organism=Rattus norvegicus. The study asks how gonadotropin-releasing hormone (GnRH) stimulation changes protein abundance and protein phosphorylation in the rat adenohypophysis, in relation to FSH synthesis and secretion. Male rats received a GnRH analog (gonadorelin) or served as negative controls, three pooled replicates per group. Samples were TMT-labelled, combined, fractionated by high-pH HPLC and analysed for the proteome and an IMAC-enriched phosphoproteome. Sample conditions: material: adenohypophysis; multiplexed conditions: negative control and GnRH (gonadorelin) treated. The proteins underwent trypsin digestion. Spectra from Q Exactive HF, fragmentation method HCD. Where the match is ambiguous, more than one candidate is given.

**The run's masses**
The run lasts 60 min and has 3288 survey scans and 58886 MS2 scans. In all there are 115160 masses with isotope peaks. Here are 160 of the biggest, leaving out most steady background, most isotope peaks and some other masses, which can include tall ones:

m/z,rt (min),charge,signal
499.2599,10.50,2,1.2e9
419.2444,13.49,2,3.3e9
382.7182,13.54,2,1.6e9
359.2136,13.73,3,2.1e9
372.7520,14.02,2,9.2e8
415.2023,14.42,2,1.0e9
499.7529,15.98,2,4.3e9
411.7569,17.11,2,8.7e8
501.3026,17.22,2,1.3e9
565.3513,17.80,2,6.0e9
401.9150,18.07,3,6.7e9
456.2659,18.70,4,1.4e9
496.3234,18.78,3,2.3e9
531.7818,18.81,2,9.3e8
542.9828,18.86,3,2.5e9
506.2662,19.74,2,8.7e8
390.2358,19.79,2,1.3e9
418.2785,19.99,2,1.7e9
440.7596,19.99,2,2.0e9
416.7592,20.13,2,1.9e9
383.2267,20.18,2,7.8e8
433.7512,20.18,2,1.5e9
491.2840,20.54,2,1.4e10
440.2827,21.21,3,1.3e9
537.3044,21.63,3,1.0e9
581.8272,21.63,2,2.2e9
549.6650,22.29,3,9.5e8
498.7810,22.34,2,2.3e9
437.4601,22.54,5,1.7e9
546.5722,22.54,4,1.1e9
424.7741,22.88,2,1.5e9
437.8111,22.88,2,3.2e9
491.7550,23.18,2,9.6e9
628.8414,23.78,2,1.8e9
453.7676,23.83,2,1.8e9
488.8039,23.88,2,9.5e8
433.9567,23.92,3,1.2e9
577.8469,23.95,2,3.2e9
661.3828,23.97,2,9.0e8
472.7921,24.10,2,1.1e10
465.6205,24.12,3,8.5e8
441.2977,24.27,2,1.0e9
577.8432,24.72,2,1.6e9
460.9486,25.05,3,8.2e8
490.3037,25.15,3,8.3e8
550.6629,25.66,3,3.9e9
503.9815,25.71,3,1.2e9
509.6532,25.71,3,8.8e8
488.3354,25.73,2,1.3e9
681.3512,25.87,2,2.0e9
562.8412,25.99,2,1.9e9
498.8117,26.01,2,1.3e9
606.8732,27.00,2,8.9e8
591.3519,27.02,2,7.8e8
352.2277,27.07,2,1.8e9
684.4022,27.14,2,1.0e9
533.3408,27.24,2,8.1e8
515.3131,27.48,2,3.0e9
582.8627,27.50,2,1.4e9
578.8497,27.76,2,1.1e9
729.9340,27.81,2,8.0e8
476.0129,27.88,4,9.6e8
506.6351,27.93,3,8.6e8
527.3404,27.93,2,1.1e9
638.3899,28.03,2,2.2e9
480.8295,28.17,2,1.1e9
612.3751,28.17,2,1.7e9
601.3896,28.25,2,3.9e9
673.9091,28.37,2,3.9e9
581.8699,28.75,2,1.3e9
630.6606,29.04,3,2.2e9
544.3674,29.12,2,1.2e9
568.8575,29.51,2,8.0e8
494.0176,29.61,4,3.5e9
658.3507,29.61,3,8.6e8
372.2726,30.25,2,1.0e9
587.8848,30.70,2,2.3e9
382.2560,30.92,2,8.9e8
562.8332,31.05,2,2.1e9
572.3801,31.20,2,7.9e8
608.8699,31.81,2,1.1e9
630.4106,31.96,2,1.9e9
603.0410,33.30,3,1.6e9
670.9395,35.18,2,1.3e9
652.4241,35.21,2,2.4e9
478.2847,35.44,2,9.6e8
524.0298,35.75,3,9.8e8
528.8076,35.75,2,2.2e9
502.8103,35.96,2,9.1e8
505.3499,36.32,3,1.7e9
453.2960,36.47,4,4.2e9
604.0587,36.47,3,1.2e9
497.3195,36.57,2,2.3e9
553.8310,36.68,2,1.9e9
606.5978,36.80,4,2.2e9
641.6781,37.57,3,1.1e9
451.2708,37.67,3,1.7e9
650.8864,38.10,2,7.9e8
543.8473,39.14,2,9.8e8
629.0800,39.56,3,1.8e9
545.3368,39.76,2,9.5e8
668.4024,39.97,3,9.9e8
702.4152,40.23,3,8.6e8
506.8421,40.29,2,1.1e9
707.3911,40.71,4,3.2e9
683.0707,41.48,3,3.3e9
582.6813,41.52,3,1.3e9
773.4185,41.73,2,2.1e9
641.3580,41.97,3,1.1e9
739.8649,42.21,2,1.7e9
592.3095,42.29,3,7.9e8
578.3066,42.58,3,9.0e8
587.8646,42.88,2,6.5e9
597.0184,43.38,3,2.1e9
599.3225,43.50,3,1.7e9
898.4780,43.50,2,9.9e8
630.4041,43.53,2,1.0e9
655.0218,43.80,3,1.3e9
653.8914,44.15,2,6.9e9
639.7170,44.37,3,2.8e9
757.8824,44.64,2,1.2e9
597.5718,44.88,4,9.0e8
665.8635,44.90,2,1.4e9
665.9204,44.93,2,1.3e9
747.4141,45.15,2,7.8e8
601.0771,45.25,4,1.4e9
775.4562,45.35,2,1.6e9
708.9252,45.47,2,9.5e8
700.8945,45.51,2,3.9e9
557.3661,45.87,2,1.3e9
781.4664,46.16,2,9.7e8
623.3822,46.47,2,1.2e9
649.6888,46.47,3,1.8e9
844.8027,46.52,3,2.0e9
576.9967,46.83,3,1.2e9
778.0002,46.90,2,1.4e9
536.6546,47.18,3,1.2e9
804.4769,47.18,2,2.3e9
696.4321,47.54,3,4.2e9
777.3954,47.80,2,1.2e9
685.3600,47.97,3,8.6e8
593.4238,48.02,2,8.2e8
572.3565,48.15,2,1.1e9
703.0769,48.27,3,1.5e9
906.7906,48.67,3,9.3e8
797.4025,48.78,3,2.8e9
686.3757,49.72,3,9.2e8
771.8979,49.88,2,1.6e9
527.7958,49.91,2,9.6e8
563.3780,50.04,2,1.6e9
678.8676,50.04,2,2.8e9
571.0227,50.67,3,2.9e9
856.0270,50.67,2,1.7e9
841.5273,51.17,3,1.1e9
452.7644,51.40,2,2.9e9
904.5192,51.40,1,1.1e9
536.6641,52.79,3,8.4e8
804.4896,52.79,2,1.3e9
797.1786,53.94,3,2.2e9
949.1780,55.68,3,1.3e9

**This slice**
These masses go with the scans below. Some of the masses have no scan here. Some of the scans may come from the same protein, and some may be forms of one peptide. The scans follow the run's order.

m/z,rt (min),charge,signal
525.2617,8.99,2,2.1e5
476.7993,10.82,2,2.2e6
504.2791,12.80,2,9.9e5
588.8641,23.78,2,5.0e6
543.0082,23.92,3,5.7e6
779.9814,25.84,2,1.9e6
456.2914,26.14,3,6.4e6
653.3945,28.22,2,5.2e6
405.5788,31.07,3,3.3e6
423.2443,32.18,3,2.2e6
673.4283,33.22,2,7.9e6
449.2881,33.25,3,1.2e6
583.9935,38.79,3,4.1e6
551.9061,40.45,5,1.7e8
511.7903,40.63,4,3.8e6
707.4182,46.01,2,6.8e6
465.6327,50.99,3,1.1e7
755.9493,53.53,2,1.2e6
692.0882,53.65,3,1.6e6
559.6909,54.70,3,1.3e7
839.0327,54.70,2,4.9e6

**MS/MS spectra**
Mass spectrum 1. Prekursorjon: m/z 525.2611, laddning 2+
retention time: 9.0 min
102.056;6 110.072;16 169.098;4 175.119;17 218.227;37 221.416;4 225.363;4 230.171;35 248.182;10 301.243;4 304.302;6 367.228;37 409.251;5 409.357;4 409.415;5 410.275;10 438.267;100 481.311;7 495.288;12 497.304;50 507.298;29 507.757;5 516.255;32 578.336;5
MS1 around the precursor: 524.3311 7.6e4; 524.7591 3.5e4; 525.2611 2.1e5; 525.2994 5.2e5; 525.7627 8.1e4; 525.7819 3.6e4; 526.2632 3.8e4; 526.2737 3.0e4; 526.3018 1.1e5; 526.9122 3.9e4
Peak assignments: nothing assigned
Rank 1: unassigned

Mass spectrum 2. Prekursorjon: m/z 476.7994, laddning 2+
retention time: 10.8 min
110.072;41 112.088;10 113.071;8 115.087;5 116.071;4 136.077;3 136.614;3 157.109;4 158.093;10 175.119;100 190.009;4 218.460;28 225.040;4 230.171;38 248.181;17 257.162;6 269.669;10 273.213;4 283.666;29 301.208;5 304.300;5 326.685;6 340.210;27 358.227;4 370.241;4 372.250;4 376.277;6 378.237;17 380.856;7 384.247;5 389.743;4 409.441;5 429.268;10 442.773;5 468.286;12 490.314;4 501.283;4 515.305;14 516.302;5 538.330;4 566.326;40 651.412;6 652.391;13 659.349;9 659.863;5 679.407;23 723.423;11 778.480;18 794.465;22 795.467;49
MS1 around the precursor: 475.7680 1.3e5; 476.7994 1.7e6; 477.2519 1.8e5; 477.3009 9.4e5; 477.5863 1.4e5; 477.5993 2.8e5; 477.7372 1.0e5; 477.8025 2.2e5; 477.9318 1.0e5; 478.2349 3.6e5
Peak assignments:
ion	m/z
y1	175.119
y6	652.391
b1	301.208
b2	372.250
b3	429.268
b4	566.326
b4^2	283.666
b5	679.407
b5^2	340.210
b6	778.480
b6^2	389.743
y1-H2O	157.109
y1-NH3	158.093
y2-NH3	257.162
a1	273.213
a4	538.330
a5	651.412
precursor-NH3^2	468.286
H immonium	110.072
R-NH3 immonium	112.088
cleaved tag	230.171
Rank 1: [+229.1629]-AAGHLVR
How sure: 90%
Source protein: Sarcosine dehydrogenase, mitochondrial (Sardh, Q64380) (or a close relative)

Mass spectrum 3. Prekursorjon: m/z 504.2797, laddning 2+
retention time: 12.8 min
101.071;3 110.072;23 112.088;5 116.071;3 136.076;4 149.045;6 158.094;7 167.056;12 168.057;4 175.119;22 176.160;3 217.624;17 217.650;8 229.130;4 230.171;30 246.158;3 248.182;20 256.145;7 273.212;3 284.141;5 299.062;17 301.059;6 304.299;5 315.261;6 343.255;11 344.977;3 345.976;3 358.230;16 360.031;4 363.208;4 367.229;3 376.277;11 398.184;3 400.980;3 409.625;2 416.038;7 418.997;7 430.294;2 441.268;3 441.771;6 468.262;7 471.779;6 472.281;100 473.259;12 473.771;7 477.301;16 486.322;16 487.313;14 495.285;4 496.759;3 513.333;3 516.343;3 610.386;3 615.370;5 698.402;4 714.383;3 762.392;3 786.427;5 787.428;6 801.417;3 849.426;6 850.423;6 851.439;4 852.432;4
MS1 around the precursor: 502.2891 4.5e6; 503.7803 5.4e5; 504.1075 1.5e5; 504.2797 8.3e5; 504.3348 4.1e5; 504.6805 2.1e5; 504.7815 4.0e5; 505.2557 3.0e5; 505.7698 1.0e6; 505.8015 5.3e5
Peak assignments:
ion	m/z
y1	175.119
y2	246.158
b1	343.255
b2	430.294
b4	615.370
b5	762.392
y1-NH3	158.094
y2-NH3	229.130
b5-CH4SO	698.402
a1	315.261
a3	516.343
precursor-CH4SO^2	472.281
R-NH3 immonium	112.088
cleaved tag	230.171
Rank 1: [+229.1629]-LSNAM[+15.9949]AR
How sure: 70%
Source protein: G protein pathway suppressor 2 (Gps2, A0A8I6GLY5), if the peptide is right

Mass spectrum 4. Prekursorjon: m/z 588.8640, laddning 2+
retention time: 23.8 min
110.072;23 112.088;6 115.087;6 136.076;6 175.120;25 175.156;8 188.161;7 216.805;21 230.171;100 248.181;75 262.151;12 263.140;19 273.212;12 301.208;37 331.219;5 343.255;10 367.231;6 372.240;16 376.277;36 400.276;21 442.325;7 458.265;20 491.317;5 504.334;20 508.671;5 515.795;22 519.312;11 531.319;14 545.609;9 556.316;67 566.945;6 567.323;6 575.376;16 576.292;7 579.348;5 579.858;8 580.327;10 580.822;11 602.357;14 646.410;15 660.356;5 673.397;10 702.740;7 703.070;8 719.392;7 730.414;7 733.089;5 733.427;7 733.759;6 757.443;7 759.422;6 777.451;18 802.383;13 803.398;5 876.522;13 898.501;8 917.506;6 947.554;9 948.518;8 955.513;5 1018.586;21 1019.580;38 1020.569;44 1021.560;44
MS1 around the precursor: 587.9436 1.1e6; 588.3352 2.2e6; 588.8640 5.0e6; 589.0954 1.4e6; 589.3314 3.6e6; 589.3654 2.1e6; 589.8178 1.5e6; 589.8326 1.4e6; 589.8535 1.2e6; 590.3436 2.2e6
Peak assignments:
ion	m/z
y1	376.277
y3	504.334
y4	575.376
y5	646.410
y6	777.451
y7	876.522
b1	301.208
b2	400.276
b3	531.319
b4	602.357
b5	673.397
b6	730.414
a1	273.212
precursor-H2O^2	579.858
cleaved tag	230.171
Rank 1: [+229.1629]-AVMAAGAK[+229.1629]
How sure: 99%
Source protein: Sarcosine dehydrogenase, mitochondrial (Sardh, Q64380)

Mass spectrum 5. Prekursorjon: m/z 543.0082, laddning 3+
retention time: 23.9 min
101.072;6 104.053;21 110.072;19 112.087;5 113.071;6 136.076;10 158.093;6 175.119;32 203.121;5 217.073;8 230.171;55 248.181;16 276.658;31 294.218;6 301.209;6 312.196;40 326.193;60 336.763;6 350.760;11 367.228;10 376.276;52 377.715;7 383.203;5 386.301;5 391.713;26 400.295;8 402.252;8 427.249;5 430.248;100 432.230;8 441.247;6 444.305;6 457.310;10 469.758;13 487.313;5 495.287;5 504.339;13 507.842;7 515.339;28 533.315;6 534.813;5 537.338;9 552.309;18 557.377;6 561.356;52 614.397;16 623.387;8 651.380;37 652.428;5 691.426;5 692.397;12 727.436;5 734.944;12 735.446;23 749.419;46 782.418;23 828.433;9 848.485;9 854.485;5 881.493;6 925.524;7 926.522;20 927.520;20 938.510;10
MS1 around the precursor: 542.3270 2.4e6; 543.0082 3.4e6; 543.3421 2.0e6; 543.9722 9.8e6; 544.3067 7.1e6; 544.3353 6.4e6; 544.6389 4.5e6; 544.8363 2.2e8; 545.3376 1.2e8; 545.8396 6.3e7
Peak assignments:
ion	m/z
y1	175.119
y8	828.433
b1^2	294.218
b2^2	350.760
b3^2	400.295
b5^2	507.842
b6^2	557.377
b7^2	614.397
y1-NH3	158.093
y4-NH3	383.203
precursor-NH3^3	537.338
R-NH3 immonium	112.087
cleaved tag	230.171
Rank 1: [+229.1629]-K[+229.1629]LVNTVNPGAR
How sure: 90%
Source protein: Regulator of nonsense transcripts 1 (Upf1, A0A0U1RS25)

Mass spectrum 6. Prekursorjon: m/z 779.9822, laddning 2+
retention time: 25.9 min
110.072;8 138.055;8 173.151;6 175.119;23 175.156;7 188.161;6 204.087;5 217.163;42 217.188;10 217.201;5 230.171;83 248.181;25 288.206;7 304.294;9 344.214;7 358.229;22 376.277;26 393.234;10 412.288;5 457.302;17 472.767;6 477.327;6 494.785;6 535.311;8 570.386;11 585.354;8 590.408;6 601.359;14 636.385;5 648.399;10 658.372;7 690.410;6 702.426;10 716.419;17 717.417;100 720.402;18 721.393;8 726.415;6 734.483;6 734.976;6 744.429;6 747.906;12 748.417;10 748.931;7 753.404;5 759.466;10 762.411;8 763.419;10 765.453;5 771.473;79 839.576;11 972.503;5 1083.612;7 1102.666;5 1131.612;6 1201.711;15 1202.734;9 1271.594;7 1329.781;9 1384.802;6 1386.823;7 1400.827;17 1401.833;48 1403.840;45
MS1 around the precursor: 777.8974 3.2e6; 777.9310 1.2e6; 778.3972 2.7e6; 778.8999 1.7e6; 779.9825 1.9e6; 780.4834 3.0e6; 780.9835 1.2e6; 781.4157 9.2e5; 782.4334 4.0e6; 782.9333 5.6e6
Peak assignments:
ion	m/z
y1	376.277
y4	720.402
y7	1102.666
y8	1201.711
y8^2	601.359
b1	358.229
b2	457.302
b3	570.386
b5	839.576
precursor-NH3^2	771.473
cleaved tag	230.171
Rank 1: [+229.1629]-QVLIRPC[+57.0215]SK[+229.1629]
How sure: 50%
Source protein: Small ribosomal subunit protein uS8 (Rps15a, P62246), if the peptide is right

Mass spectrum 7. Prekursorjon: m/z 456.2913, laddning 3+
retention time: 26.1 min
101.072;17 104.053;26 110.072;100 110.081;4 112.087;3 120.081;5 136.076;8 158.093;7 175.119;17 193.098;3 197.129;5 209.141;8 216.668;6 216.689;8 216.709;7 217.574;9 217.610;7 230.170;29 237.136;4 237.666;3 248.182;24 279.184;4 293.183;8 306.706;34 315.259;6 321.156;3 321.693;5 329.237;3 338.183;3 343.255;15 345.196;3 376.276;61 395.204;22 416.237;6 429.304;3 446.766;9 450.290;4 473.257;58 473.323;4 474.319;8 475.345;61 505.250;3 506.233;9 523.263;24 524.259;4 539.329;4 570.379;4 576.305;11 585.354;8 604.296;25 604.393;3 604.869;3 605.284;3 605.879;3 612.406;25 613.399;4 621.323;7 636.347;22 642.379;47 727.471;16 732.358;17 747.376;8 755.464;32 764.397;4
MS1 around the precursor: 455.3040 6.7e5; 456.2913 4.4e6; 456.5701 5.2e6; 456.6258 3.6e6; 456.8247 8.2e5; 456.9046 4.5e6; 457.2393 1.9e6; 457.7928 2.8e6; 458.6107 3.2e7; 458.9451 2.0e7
Peak assignments:
ion	m/z
y1	376.276
y2	475.345
y3	612.406
y3^2	306.706
b1	343.255
b3	585.354
b4	642.379
b5	755.464
b6^2	446.766
a1	315.259
a2	429.304
a5	727.471
precursor-H2O^3	450.290
internal HV-CO	209.141
internal HV	237.136
Q immonium	101.072
H immonium	110.072
cleaved tag	230.170
Rank 1: [+229.1629]-LNQGIHVK[+229.1629]
How sure: 99%
Source protein: SP100 nuclear antigen (Sp100, A0A8I6GKN6)
Another precursor seems to contribute: [+229.1629]-DAGMQLQGYR/3 at m/z 456.57, with y1 175.119, y2 338.183, y3 395.204, b2 416.237, b3 473.257, y4 523.263, b4 604.296, y5 636.347, b5 732.358

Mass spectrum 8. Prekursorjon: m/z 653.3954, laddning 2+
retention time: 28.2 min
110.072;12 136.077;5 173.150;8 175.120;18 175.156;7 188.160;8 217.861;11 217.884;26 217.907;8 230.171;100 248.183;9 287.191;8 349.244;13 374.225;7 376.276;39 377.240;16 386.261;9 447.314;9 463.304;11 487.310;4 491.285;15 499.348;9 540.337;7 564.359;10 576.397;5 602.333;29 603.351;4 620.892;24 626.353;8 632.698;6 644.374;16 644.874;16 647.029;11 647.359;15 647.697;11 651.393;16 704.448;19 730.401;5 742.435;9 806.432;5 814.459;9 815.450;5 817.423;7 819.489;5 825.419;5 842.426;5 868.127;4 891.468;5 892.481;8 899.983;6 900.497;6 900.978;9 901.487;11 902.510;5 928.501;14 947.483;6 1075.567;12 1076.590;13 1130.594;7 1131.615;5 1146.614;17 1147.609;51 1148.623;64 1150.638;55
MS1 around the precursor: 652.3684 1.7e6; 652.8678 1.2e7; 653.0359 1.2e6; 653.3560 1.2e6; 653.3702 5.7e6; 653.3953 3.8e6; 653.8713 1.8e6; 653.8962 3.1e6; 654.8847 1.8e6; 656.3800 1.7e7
Peak assignments:
ion	m/z
y1	376.276
y3	576.397
y4	704.448
y5	819.489
b1	287.191
b2	374.225
b3	487.310
b4	602.333
b5	730.401
b6	817.423
precursor-NH3^2	644.874
cleaved tag	230.171
Rank 1: [+229.1629]-GSLDQSLK[+229.1629]
How sure: 99%
Source protein: Nucleoporin NUP188 (Nup188, F1LRC6)

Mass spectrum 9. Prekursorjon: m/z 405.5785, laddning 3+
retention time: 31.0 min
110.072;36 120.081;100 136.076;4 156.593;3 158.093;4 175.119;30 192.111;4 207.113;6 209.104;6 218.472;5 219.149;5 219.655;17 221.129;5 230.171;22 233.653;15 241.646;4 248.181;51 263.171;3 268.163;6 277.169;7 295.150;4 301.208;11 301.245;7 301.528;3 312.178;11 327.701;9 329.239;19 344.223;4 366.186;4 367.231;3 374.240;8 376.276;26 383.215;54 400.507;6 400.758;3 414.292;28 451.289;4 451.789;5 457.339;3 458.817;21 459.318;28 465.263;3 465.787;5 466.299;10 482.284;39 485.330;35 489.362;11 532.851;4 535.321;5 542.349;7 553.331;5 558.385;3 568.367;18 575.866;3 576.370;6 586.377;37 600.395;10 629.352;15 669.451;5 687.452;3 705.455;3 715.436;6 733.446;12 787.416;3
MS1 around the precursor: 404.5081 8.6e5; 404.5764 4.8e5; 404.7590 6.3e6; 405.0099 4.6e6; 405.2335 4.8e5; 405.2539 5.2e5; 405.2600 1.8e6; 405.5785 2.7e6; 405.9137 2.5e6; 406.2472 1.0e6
Peak assignments:
ion	m/z
y1	175.119
y2	312.178
y2^2	156.593
y3	383.215
y3^2	192.111
y4	482.284
y4^2	241.646
y5	629.352
b1	301.208
b2	414.292
b3	485.330
b4	586.377
b5	733.446
y1-NH3	158.093
y2-NH3	295.150
y3-NH3	366.186
b4-H2O	568.367
b5-H2O	715.436
a3	457.339
a4	558.385
a5	705.455
internal AH	209.104
H immonium	110.072
F immonium	120.081
cleaved tag	230.171
Rank 1: [+229.1629]-ALATFVAHR
How sure: 99%
Source protein: Acyl-coenzyme A thioesterase 11 (Acot11, F1LX28)

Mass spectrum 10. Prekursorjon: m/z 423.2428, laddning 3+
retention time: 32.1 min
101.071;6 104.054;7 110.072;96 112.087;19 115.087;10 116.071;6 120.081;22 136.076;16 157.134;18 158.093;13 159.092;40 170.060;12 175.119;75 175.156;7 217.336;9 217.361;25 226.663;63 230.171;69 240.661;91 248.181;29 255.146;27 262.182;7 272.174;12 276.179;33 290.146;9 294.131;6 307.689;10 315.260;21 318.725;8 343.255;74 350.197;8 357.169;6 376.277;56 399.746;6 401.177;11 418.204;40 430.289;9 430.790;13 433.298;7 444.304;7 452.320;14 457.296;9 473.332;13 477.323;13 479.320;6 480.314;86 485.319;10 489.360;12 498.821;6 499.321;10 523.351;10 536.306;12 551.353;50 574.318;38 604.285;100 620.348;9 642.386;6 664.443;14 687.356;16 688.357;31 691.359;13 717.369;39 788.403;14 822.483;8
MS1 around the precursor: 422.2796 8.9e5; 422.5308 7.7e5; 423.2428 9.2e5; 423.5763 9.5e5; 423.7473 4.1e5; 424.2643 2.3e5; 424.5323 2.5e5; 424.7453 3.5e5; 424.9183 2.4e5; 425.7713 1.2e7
Peak assignments:
ion	m/z
y1	175.119
y2	290.146
y3	418.204
y4	604.285
y5	717.369
y6	788.403
b1	343.255
b2	480.314
b2^2	240.661
b3	551.353
b3^2	276.179
y1-NH3	158.093
y3-NH3	401.177
y4-NH3^2	294.131
a1	315.260
a2	452.320
a3	523.351
Q immonium	101.071
H immonium	110.072
R-NH3 immonium	112.087
W immonium	159.092
cleaved tag	230.171
Rank 1: [+229.1629]-LHALWQDR
How sure: 99%
Source protein: Nucleoporin NUP188 (Nup188, F1LRC6)

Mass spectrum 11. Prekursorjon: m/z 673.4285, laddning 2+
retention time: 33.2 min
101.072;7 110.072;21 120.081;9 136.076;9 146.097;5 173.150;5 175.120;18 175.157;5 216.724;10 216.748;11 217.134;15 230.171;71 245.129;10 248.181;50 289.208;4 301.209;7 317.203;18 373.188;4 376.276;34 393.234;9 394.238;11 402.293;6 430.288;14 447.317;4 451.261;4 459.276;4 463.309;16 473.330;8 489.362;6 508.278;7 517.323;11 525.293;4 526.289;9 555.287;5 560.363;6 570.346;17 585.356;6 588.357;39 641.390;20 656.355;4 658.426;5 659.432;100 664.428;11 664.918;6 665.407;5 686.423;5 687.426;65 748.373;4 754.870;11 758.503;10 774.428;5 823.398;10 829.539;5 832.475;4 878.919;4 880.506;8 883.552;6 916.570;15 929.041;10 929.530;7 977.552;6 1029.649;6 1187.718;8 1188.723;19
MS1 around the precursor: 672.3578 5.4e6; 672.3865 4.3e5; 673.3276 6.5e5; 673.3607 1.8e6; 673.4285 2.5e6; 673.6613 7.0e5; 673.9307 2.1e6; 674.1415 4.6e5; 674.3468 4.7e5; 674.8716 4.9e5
Peak assignments:
ion	m/z
y1	376.276
y2	463.309
y4	659.432
y5	758.503
y6	829.539
y7	916.570
y8	1029.649
b1	317.203
b2	430.288
b3	517.323
b4	588.357
b5	687.426
b7	883.552
b4-H2O	570.346
a1	289.208
a2	402.293
a4	560.363
precursor-H2O^2	664.428
precursor-NH3^2	664.918
cleaved tag	230.171
Rank 1: [+229.1629]-SISAVPVSK[+229.1629]
How sure: 99%
Source protein: Probable arginine--tRNA ligase, mitochondrial (Rars2, B0BNA3)

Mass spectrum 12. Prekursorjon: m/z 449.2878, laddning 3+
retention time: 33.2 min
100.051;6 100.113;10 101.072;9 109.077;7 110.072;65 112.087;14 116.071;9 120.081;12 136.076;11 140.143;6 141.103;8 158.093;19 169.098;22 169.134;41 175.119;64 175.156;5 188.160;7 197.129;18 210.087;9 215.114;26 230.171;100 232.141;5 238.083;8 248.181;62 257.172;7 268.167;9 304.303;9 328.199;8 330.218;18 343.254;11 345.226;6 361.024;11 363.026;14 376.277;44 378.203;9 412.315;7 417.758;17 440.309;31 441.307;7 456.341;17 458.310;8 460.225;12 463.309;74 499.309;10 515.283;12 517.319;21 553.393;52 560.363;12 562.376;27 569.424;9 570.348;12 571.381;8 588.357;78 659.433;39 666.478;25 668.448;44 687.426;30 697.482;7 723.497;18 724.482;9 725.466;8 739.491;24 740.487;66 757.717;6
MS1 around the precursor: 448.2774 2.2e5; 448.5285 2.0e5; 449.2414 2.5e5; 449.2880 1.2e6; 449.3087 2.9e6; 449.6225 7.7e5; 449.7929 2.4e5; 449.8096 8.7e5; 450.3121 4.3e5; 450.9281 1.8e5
Same neutral mass as scan 11, at another charge and at about the same time. Recurring here: scan 11's b3, b4, b5, y1, y2 and y4.
Peak assignments:
ion	m/z
y1	376.277
y2	463.309
y3	562.376
y4	659.433
y4^2	330.218
b3	517.319
b4	588.357
b5	687.426
y5-H2O	740.487
b3-H2O	499.309
b4-H2O	570.348
a4	560.363
internal AVP	268.167
cleaved tag	230.171
Rank 1: [+229.1629]-SISAVPVSK[+229.1629]
How sure: 99%
Source protein: Probable arginine--tRNA ligase, mitochondrial (Rars2, B0BNA3)

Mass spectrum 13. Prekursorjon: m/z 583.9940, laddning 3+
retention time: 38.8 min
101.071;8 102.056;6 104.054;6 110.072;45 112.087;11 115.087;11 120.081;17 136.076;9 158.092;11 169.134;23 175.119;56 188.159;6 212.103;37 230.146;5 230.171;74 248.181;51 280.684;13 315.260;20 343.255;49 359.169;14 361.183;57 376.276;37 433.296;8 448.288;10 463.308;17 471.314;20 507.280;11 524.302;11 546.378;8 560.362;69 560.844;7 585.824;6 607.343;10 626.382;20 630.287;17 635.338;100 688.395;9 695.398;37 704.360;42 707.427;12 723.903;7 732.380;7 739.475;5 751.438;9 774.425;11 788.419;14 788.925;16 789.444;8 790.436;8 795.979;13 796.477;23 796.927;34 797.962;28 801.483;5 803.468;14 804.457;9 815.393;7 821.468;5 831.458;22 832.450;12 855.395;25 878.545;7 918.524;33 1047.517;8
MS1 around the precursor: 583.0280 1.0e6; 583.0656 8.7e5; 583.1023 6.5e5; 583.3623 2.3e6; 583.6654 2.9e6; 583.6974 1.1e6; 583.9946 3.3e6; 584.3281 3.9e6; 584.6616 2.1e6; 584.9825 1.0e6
Peak assignments:
ion	m/z
y1	175.119
y3	361.183
y6	630.287
y8	855.395
y12^2	704.360
b1	343.255
b3	626.382
b4	739.475
b5^2	448.288
b7^2	560.844
b10^2	695.398
b11^2	723.903
b12^2	788.419
y1-NH3	158.092
b5-NH3	878.545
a1	315.260
Q immonium	101.071
E immonium	102.056
R-NH3 immonium	112.087
cleaved tag	230.171
b12^2+i	788.925
Rank 1: [+229.1629]-LPWIRPQPGDGER
How sure: 99%
Source protein: Acyl-coenzyme A thioesterase 11 (Acot11, F1LX28)

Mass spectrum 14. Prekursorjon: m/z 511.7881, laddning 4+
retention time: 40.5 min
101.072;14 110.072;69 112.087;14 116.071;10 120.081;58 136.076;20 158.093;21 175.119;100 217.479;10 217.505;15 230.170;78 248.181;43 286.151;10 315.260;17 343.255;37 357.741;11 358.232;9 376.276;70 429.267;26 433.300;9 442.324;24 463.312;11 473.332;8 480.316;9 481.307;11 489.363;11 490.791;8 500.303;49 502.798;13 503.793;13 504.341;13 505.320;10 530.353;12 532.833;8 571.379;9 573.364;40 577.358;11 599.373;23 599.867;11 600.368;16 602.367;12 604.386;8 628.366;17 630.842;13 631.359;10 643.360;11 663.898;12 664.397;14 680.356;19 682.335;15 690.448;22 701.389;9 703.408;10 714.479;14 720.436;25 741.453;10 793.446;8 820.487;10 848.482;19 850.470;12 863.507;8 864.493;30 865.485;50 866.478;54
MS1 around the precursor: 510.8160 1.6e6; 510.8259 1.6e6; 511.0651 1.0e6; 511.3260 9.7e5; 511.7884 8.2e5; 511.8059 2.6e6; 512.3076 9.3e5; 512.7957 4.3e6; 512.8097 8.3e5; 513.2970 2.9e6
Peak assignments:
ion	m/z
y1	376.276
y3	628.366
y4	741.453
y9^2	630.842
b1	358.232
b2	429.267
b3	500.303
b4	599.373
a4	571.379
Q immonium	101.072
H immonium	110.072
F immonium	120.081
cleaved tag	230.170
Rank 1: [+229.1629]-QAAVGQGDFSLLDHK[+229.1629]
How sure: 99%
Source protein: Thymidine phosphorylase (Sco2, A0A8I5ZWG1)

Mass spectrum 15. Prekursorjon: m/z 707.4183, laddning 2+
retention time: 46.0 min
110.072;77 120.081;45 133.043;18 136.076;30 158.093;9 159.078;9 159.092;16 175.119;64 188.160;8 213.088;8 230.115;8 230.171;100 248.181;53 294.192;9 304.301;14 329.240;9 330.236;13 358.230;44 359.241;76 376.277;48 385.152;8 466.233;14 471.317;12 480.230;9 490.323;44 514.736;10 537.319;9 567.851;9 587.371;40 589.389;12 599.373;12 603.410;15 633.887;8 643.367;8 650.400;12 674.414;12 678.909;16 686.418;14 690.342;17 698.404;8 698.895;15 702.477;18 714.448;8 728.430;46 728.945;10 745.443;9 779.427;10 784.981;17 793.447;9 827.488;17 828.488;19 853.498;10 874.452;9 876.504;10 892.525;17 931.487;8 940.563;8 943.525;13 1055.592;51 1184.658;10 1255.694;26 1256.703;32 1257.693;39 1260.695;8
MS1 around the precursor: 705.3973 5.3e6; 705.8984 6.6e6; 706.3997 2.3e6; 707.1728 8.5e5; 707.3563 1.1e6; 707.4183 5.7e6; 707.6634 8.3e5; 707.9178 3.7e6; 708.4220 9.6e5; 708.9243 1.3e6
Peak assignments:
ion	m/z
y1	175.119
y3	359.241
y6	686.418
y8	943.525
b1	358.230
b2	471.317
b3	599.373
b5	827.488
b6	940.563
b7	1055.592
y1-NH3	158.093
a1	330.236
precursor-H2O^2	698.404
precursor-NH3^2	698.895
cleaved tag	230.171
Rank 1: [+229.1629]-QLQEVLDIAR
How sure: 99%
Source protein: Inositol hexakisphosphate and diphosphoinositol-pentakisphosphate kinase (Ppip5k2, A0A096MKF1)

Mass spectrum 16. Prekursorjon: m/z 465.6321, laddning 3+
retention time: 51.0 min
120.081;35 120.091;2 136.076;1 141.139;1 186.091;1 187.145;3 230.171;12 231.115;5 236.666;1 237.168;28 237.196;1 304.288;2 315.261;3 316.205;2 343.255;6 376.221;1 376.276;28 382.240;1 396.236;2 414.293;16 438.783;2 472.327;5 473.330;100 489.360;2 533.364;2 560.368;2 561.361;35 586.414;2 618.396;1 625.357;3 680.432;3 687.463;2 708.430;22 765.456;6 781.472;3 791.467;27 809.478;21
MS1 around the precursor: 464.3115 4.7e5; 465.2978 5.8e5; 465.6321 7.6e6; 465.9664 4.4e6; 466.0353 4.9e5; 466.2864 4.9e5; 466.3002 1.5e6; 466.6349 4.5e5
Peak assignments:
ion	m/z
y1	376.276
y2	473.330
y2^2	237.168
y3	586.414
y4	687.463
b1	343.255
b2	414.293
b3	561.361
b4	708.430
b5	809.478
b5-H2O	791.467
a1	315.261
a3	533.364
a4	680.432
F immonium	120.081
cleaved tag	230.171
Rank 1: [+229.1629]-IAFFTLPK[+229.1629]
How sure: 99%
Source protein: Regulator of nonsense transcripts 1 (Upf1, A0A0U1RS25)

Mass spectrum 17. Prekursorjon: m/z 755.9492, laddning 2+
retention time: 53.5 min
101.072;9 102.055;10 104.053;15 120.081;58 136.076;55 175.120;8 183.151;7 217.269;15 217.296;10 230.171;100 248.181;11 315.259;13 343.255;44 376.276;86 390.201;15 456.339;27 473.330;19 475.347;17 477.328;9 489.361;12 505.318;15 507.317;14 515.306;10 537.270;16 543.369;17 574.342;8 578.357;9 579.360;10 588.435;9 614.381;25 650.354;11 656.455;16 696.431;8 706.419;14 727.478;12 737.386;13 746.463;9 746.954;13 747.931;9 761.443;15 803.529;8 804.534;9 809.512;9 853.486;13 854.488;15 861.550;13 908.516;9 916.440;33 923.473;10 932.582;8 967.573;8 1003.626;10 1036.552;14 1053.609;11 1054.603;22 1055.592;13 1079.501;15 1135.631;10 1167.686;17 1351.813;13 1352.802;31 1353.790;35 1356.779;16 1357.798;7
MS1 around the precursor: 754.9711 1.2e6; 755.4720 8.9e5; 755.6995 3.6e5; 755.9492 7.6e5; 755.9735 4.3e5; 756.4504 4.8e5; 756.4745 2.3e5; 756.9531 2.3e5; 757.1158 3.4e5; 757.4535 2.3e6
Peak assignments:
ion	m/z
y1	376.276
y2	475.347
y3	588.435
y5	861.550
b1	390.201
b2	537.270
b3	650.354
b4	737.386
b5	923.473
b6	1036.552
b7	1135.631
precursor-H2O^2	746.954
F immonium	120.081
cleaved tag	230.171
Rank 1: [+229.1629]-C[+57.0215]FLSWLVK[+229.1629]
How sure: 99%
Source protein: Regulator of nonsense transcripts 1 (Upf1, A0A0U1RS25)
Another precursor seems to contribute: [+229.1629]-LISLFQAMK[+229.1629]/2 at m/z 754.97, with b2 456.339, y2 507.317, b3 543.369, y3 578.357, b4 656.455, y4 706.419, b5 803.529, y5 853.486

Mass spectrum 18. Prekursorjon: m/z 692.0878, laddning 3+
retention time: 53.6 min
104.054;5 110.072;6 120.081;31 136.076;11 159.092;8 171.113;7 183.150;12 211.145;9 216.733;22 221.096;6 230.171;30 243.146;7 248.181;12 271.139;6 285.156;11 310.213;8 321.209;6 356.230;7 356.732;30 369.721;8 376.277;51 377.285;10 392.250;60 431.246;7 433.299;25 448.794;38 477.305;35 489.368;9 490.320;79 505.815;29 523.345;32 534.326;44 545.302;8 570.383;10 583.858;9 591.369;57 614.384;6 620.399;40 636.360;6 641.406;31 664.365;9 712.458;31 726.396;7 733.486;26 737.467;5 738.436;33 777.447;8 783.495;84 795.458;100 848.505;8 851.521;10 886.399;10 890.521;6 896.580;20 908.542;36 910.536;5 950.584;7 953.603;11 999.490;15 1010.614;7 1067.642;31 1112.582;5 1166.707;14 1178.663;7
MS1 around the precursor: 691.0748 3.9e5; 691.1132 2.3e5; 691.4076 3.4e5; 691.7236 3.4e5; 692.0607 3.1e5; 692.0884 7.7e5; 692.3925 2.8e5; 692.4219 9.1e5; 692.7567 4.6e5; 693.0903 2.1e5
Peak assignments:
ion	m/z
y1	376.277
y2	433.299
y3	490.320
y4	591.369
y5	738.436
y5^2	369.721
y6	795.458
y7	908.542
b4	570.383
b6	712.458
b7	783.495
b8	896.580
b9	953.603
b10	1010.614
b11	1067.642
b12	1166.707
y6-H2O	777.447
internal GI	171.113
internal GGGV	271.139
internal LGGG	285.156
F immonium	120.081
cleaved tag	230.171
Rank 1: [+229.1629]-VAGIAAALGGGVLGFTGGK[+229.1629]
How sure: 99%
Source protein: Syntaxin-17 (Stx17, Q9Z158)

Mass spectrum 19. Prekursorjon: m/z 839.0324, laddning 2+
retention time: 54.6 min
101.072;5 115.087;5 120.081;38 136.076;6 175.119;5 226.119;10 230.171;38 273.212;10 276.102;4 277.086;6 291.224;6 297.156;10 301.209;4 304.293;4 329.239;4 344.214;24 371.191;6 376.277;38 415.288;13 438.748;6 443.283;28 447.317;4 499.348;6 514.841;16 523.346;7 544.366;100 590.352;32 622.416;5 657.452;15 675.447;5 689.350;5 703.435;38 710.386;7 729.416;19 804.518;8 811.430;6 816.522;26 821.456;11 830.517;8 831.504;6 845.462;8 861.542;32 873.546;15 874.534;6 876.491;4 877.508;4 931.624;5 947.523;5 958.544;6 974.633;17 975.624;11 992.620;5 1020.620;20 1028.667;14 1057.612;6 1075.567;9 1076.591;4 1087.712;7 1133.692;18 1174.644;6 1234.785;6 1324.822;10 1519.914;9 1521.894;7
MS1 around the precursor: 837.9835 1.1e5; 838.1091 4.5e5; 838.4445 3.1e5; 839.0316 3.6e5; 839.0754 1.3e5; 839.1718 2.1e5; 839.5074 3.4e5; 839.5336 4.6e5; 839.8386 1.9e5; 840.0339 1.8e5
Peak assignments:
ion	m/z
y1	376.277
y2	447.317
y3	544.366
y4	657.452
y5	804.518
y6	861.542
y7	974.633
y8	1087.712
y9	1234.785
b1	344.214
b2	443.283
b3	590.352
b4	703.435
b5	816.522
b6	873.546
b7	1020.620
b8	1133.692
a2	415.288
a7	992.620
precursor-NH3^2	830.517
F immonium	120.081
cleaved tag	230.171
Rank 1: [+229.1629]-NVFLLGFIPAK[+229.1629]
How sure: 99%
Source protein: Regulator of nonsense transcripts 1 (Upf1, A0A0U1RS25)

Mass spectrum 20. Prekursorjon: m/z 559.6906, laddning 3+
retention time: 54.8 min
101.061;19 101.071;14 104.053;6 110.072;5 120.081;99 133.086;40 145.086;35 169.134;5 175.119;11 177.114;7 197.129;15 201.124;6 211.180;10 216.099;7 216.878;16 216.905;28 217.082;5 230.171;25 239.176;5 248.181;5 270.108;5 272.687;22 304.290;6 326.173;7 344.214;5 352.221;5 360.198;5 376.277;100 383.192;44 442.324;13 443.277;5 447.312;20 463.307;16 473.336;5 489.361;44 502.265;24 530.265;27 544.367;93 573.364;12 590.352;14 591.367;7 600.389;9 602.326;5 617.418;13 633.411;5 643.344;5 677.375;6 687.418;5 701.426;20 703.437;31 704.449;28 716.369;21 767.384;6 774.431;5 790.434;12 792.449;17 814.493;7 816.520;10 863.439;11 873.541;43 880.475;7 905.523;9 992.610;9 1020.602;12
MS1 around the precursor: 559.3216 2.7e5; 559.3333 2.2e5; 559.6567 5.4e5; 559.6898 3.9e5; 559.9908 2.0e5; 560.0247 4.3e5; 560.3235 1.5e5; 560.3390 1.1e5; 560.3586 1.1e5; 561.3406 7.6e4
The same neutral mass as scan 19, in a different charge state and at about the same time. Recurring here: scan 19's b3, b4, b5, b6, b7, y1, y2 and y3.
Peak assignments:
ion	m/z
y1	376.277
y2	447.312
y3	544.367
y3^2	272.687
b1	344.214
b3	590.352
b4	703.437
b5	816.520
b6	873.541
b7	1020.602
a7	992.610
F immonium	120.081
cleaved tag	230.171
Rank 1: [+229.1629]-NVFLLGFIPAK[+229.1629]
How sure: 99%
Source protein: Regulator of nonsense transcripts 1 (Upf1, A0A0U1RS25)

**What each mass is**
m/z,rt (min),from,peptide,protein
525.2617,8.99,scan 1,unknown,-
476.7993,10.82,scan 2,[+229.1629]-AAGHLVR,Sardh (or a close relative)
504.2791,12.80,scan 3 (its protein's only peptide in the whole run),[+229.1629]-LSNAM[+15.9949]AR (uncertain),"Gps2, if the peptide is right (rests on one peptide)"
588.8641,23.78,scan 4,[+229.1629]-AVMAAGAK[+229.1629],Sardh
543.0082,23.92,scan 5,[+229.1629]-K[+229.1629]LVNTVNPGAR,Upf1
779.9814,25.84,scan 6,[+229.1629]-QVLIRPC[+57.0215]SK[+229.1629] (only a guess),"Rps15a, if the peptide is right"
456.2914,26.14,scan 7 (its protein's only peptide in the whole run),[+229.1629]-LNQGIHVK[+229.1629],Sp100 (rests on one peptide)
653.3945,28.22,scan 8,[+229.1629]-GSLDQSLK[+229.1629],Nup188
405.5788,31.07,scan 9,[+229.1629]-ALATFVAHR,Acot11
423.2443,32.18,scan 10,[+229.1629]-LHALWQDR,Nup188
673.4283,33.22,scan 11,[+229.1629]-SISAVPVSK[+229.1629],Rars2
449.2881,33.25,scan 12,[+229.1629]-SISAVPVSK[+229.1629],Rars2
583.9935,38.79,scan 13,[+229.1629]-LPWIRPQPGDGER,Acot11
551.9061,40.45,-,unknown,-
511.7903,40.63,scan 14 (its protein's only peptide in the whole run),[+229.1629]-QAAVGQGDFSLLDHK[+229.1629],Sco2 (rests on one peptide)
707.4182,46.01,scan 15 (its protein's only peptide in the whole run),[+229.1629]-QLQEVLDIAR,Ppip5k2 (rests on one peptide)
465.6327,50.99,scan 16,[+229.1629]-IAFFTLPK[+229.1629],Upf1
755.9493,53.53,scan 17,[+229.1629]-C[+57.0215]FLSWLVK[+229.1629],Upf1
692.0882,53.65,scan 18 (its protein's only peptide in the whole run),[+229.1629]-VAGIAAALGGGVLGFTGGK[+229.1629],Stx17 (rests on one peptide)
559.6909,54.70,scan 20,[+229.1629]-NVFLLGFIPAK[+229.1629],Upf1
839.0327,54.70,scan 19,[+229.1629]-NVFLLGFIPAK[+229.1629],Upf1

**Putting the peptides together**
- Scans 2 and 4: 2 peptides of Sarcosine dehydrogenase, mitochondrial (Sardh, Q64380). These scans cover residues 718-724 and 751-758 of its 919 residues. 1 of the peptides could also come from a close relative.
- Scans 5, 16, 17, 19 and 20: 4 peptides of Regulator of nonsense transcripts 1 (Upf1, A0A0U1RS25). These scans cover residues 185-195, 232-239, 337-344 and 924-934 of its 1124 residues.
- Scans 8 and 10: 2 peptides of Nucleoporin NUP188 (Nup188, F1LRC6). These scans cover residues 988-995 and 1053-1060 of its 1754 residues.
- Scans 9 and 13: 2 peptides of Acyl-coenzyme A thioesterase 11 (Acot11, F1LX28). These scans cover residues 147-155 and 336-348 of its 594 residues.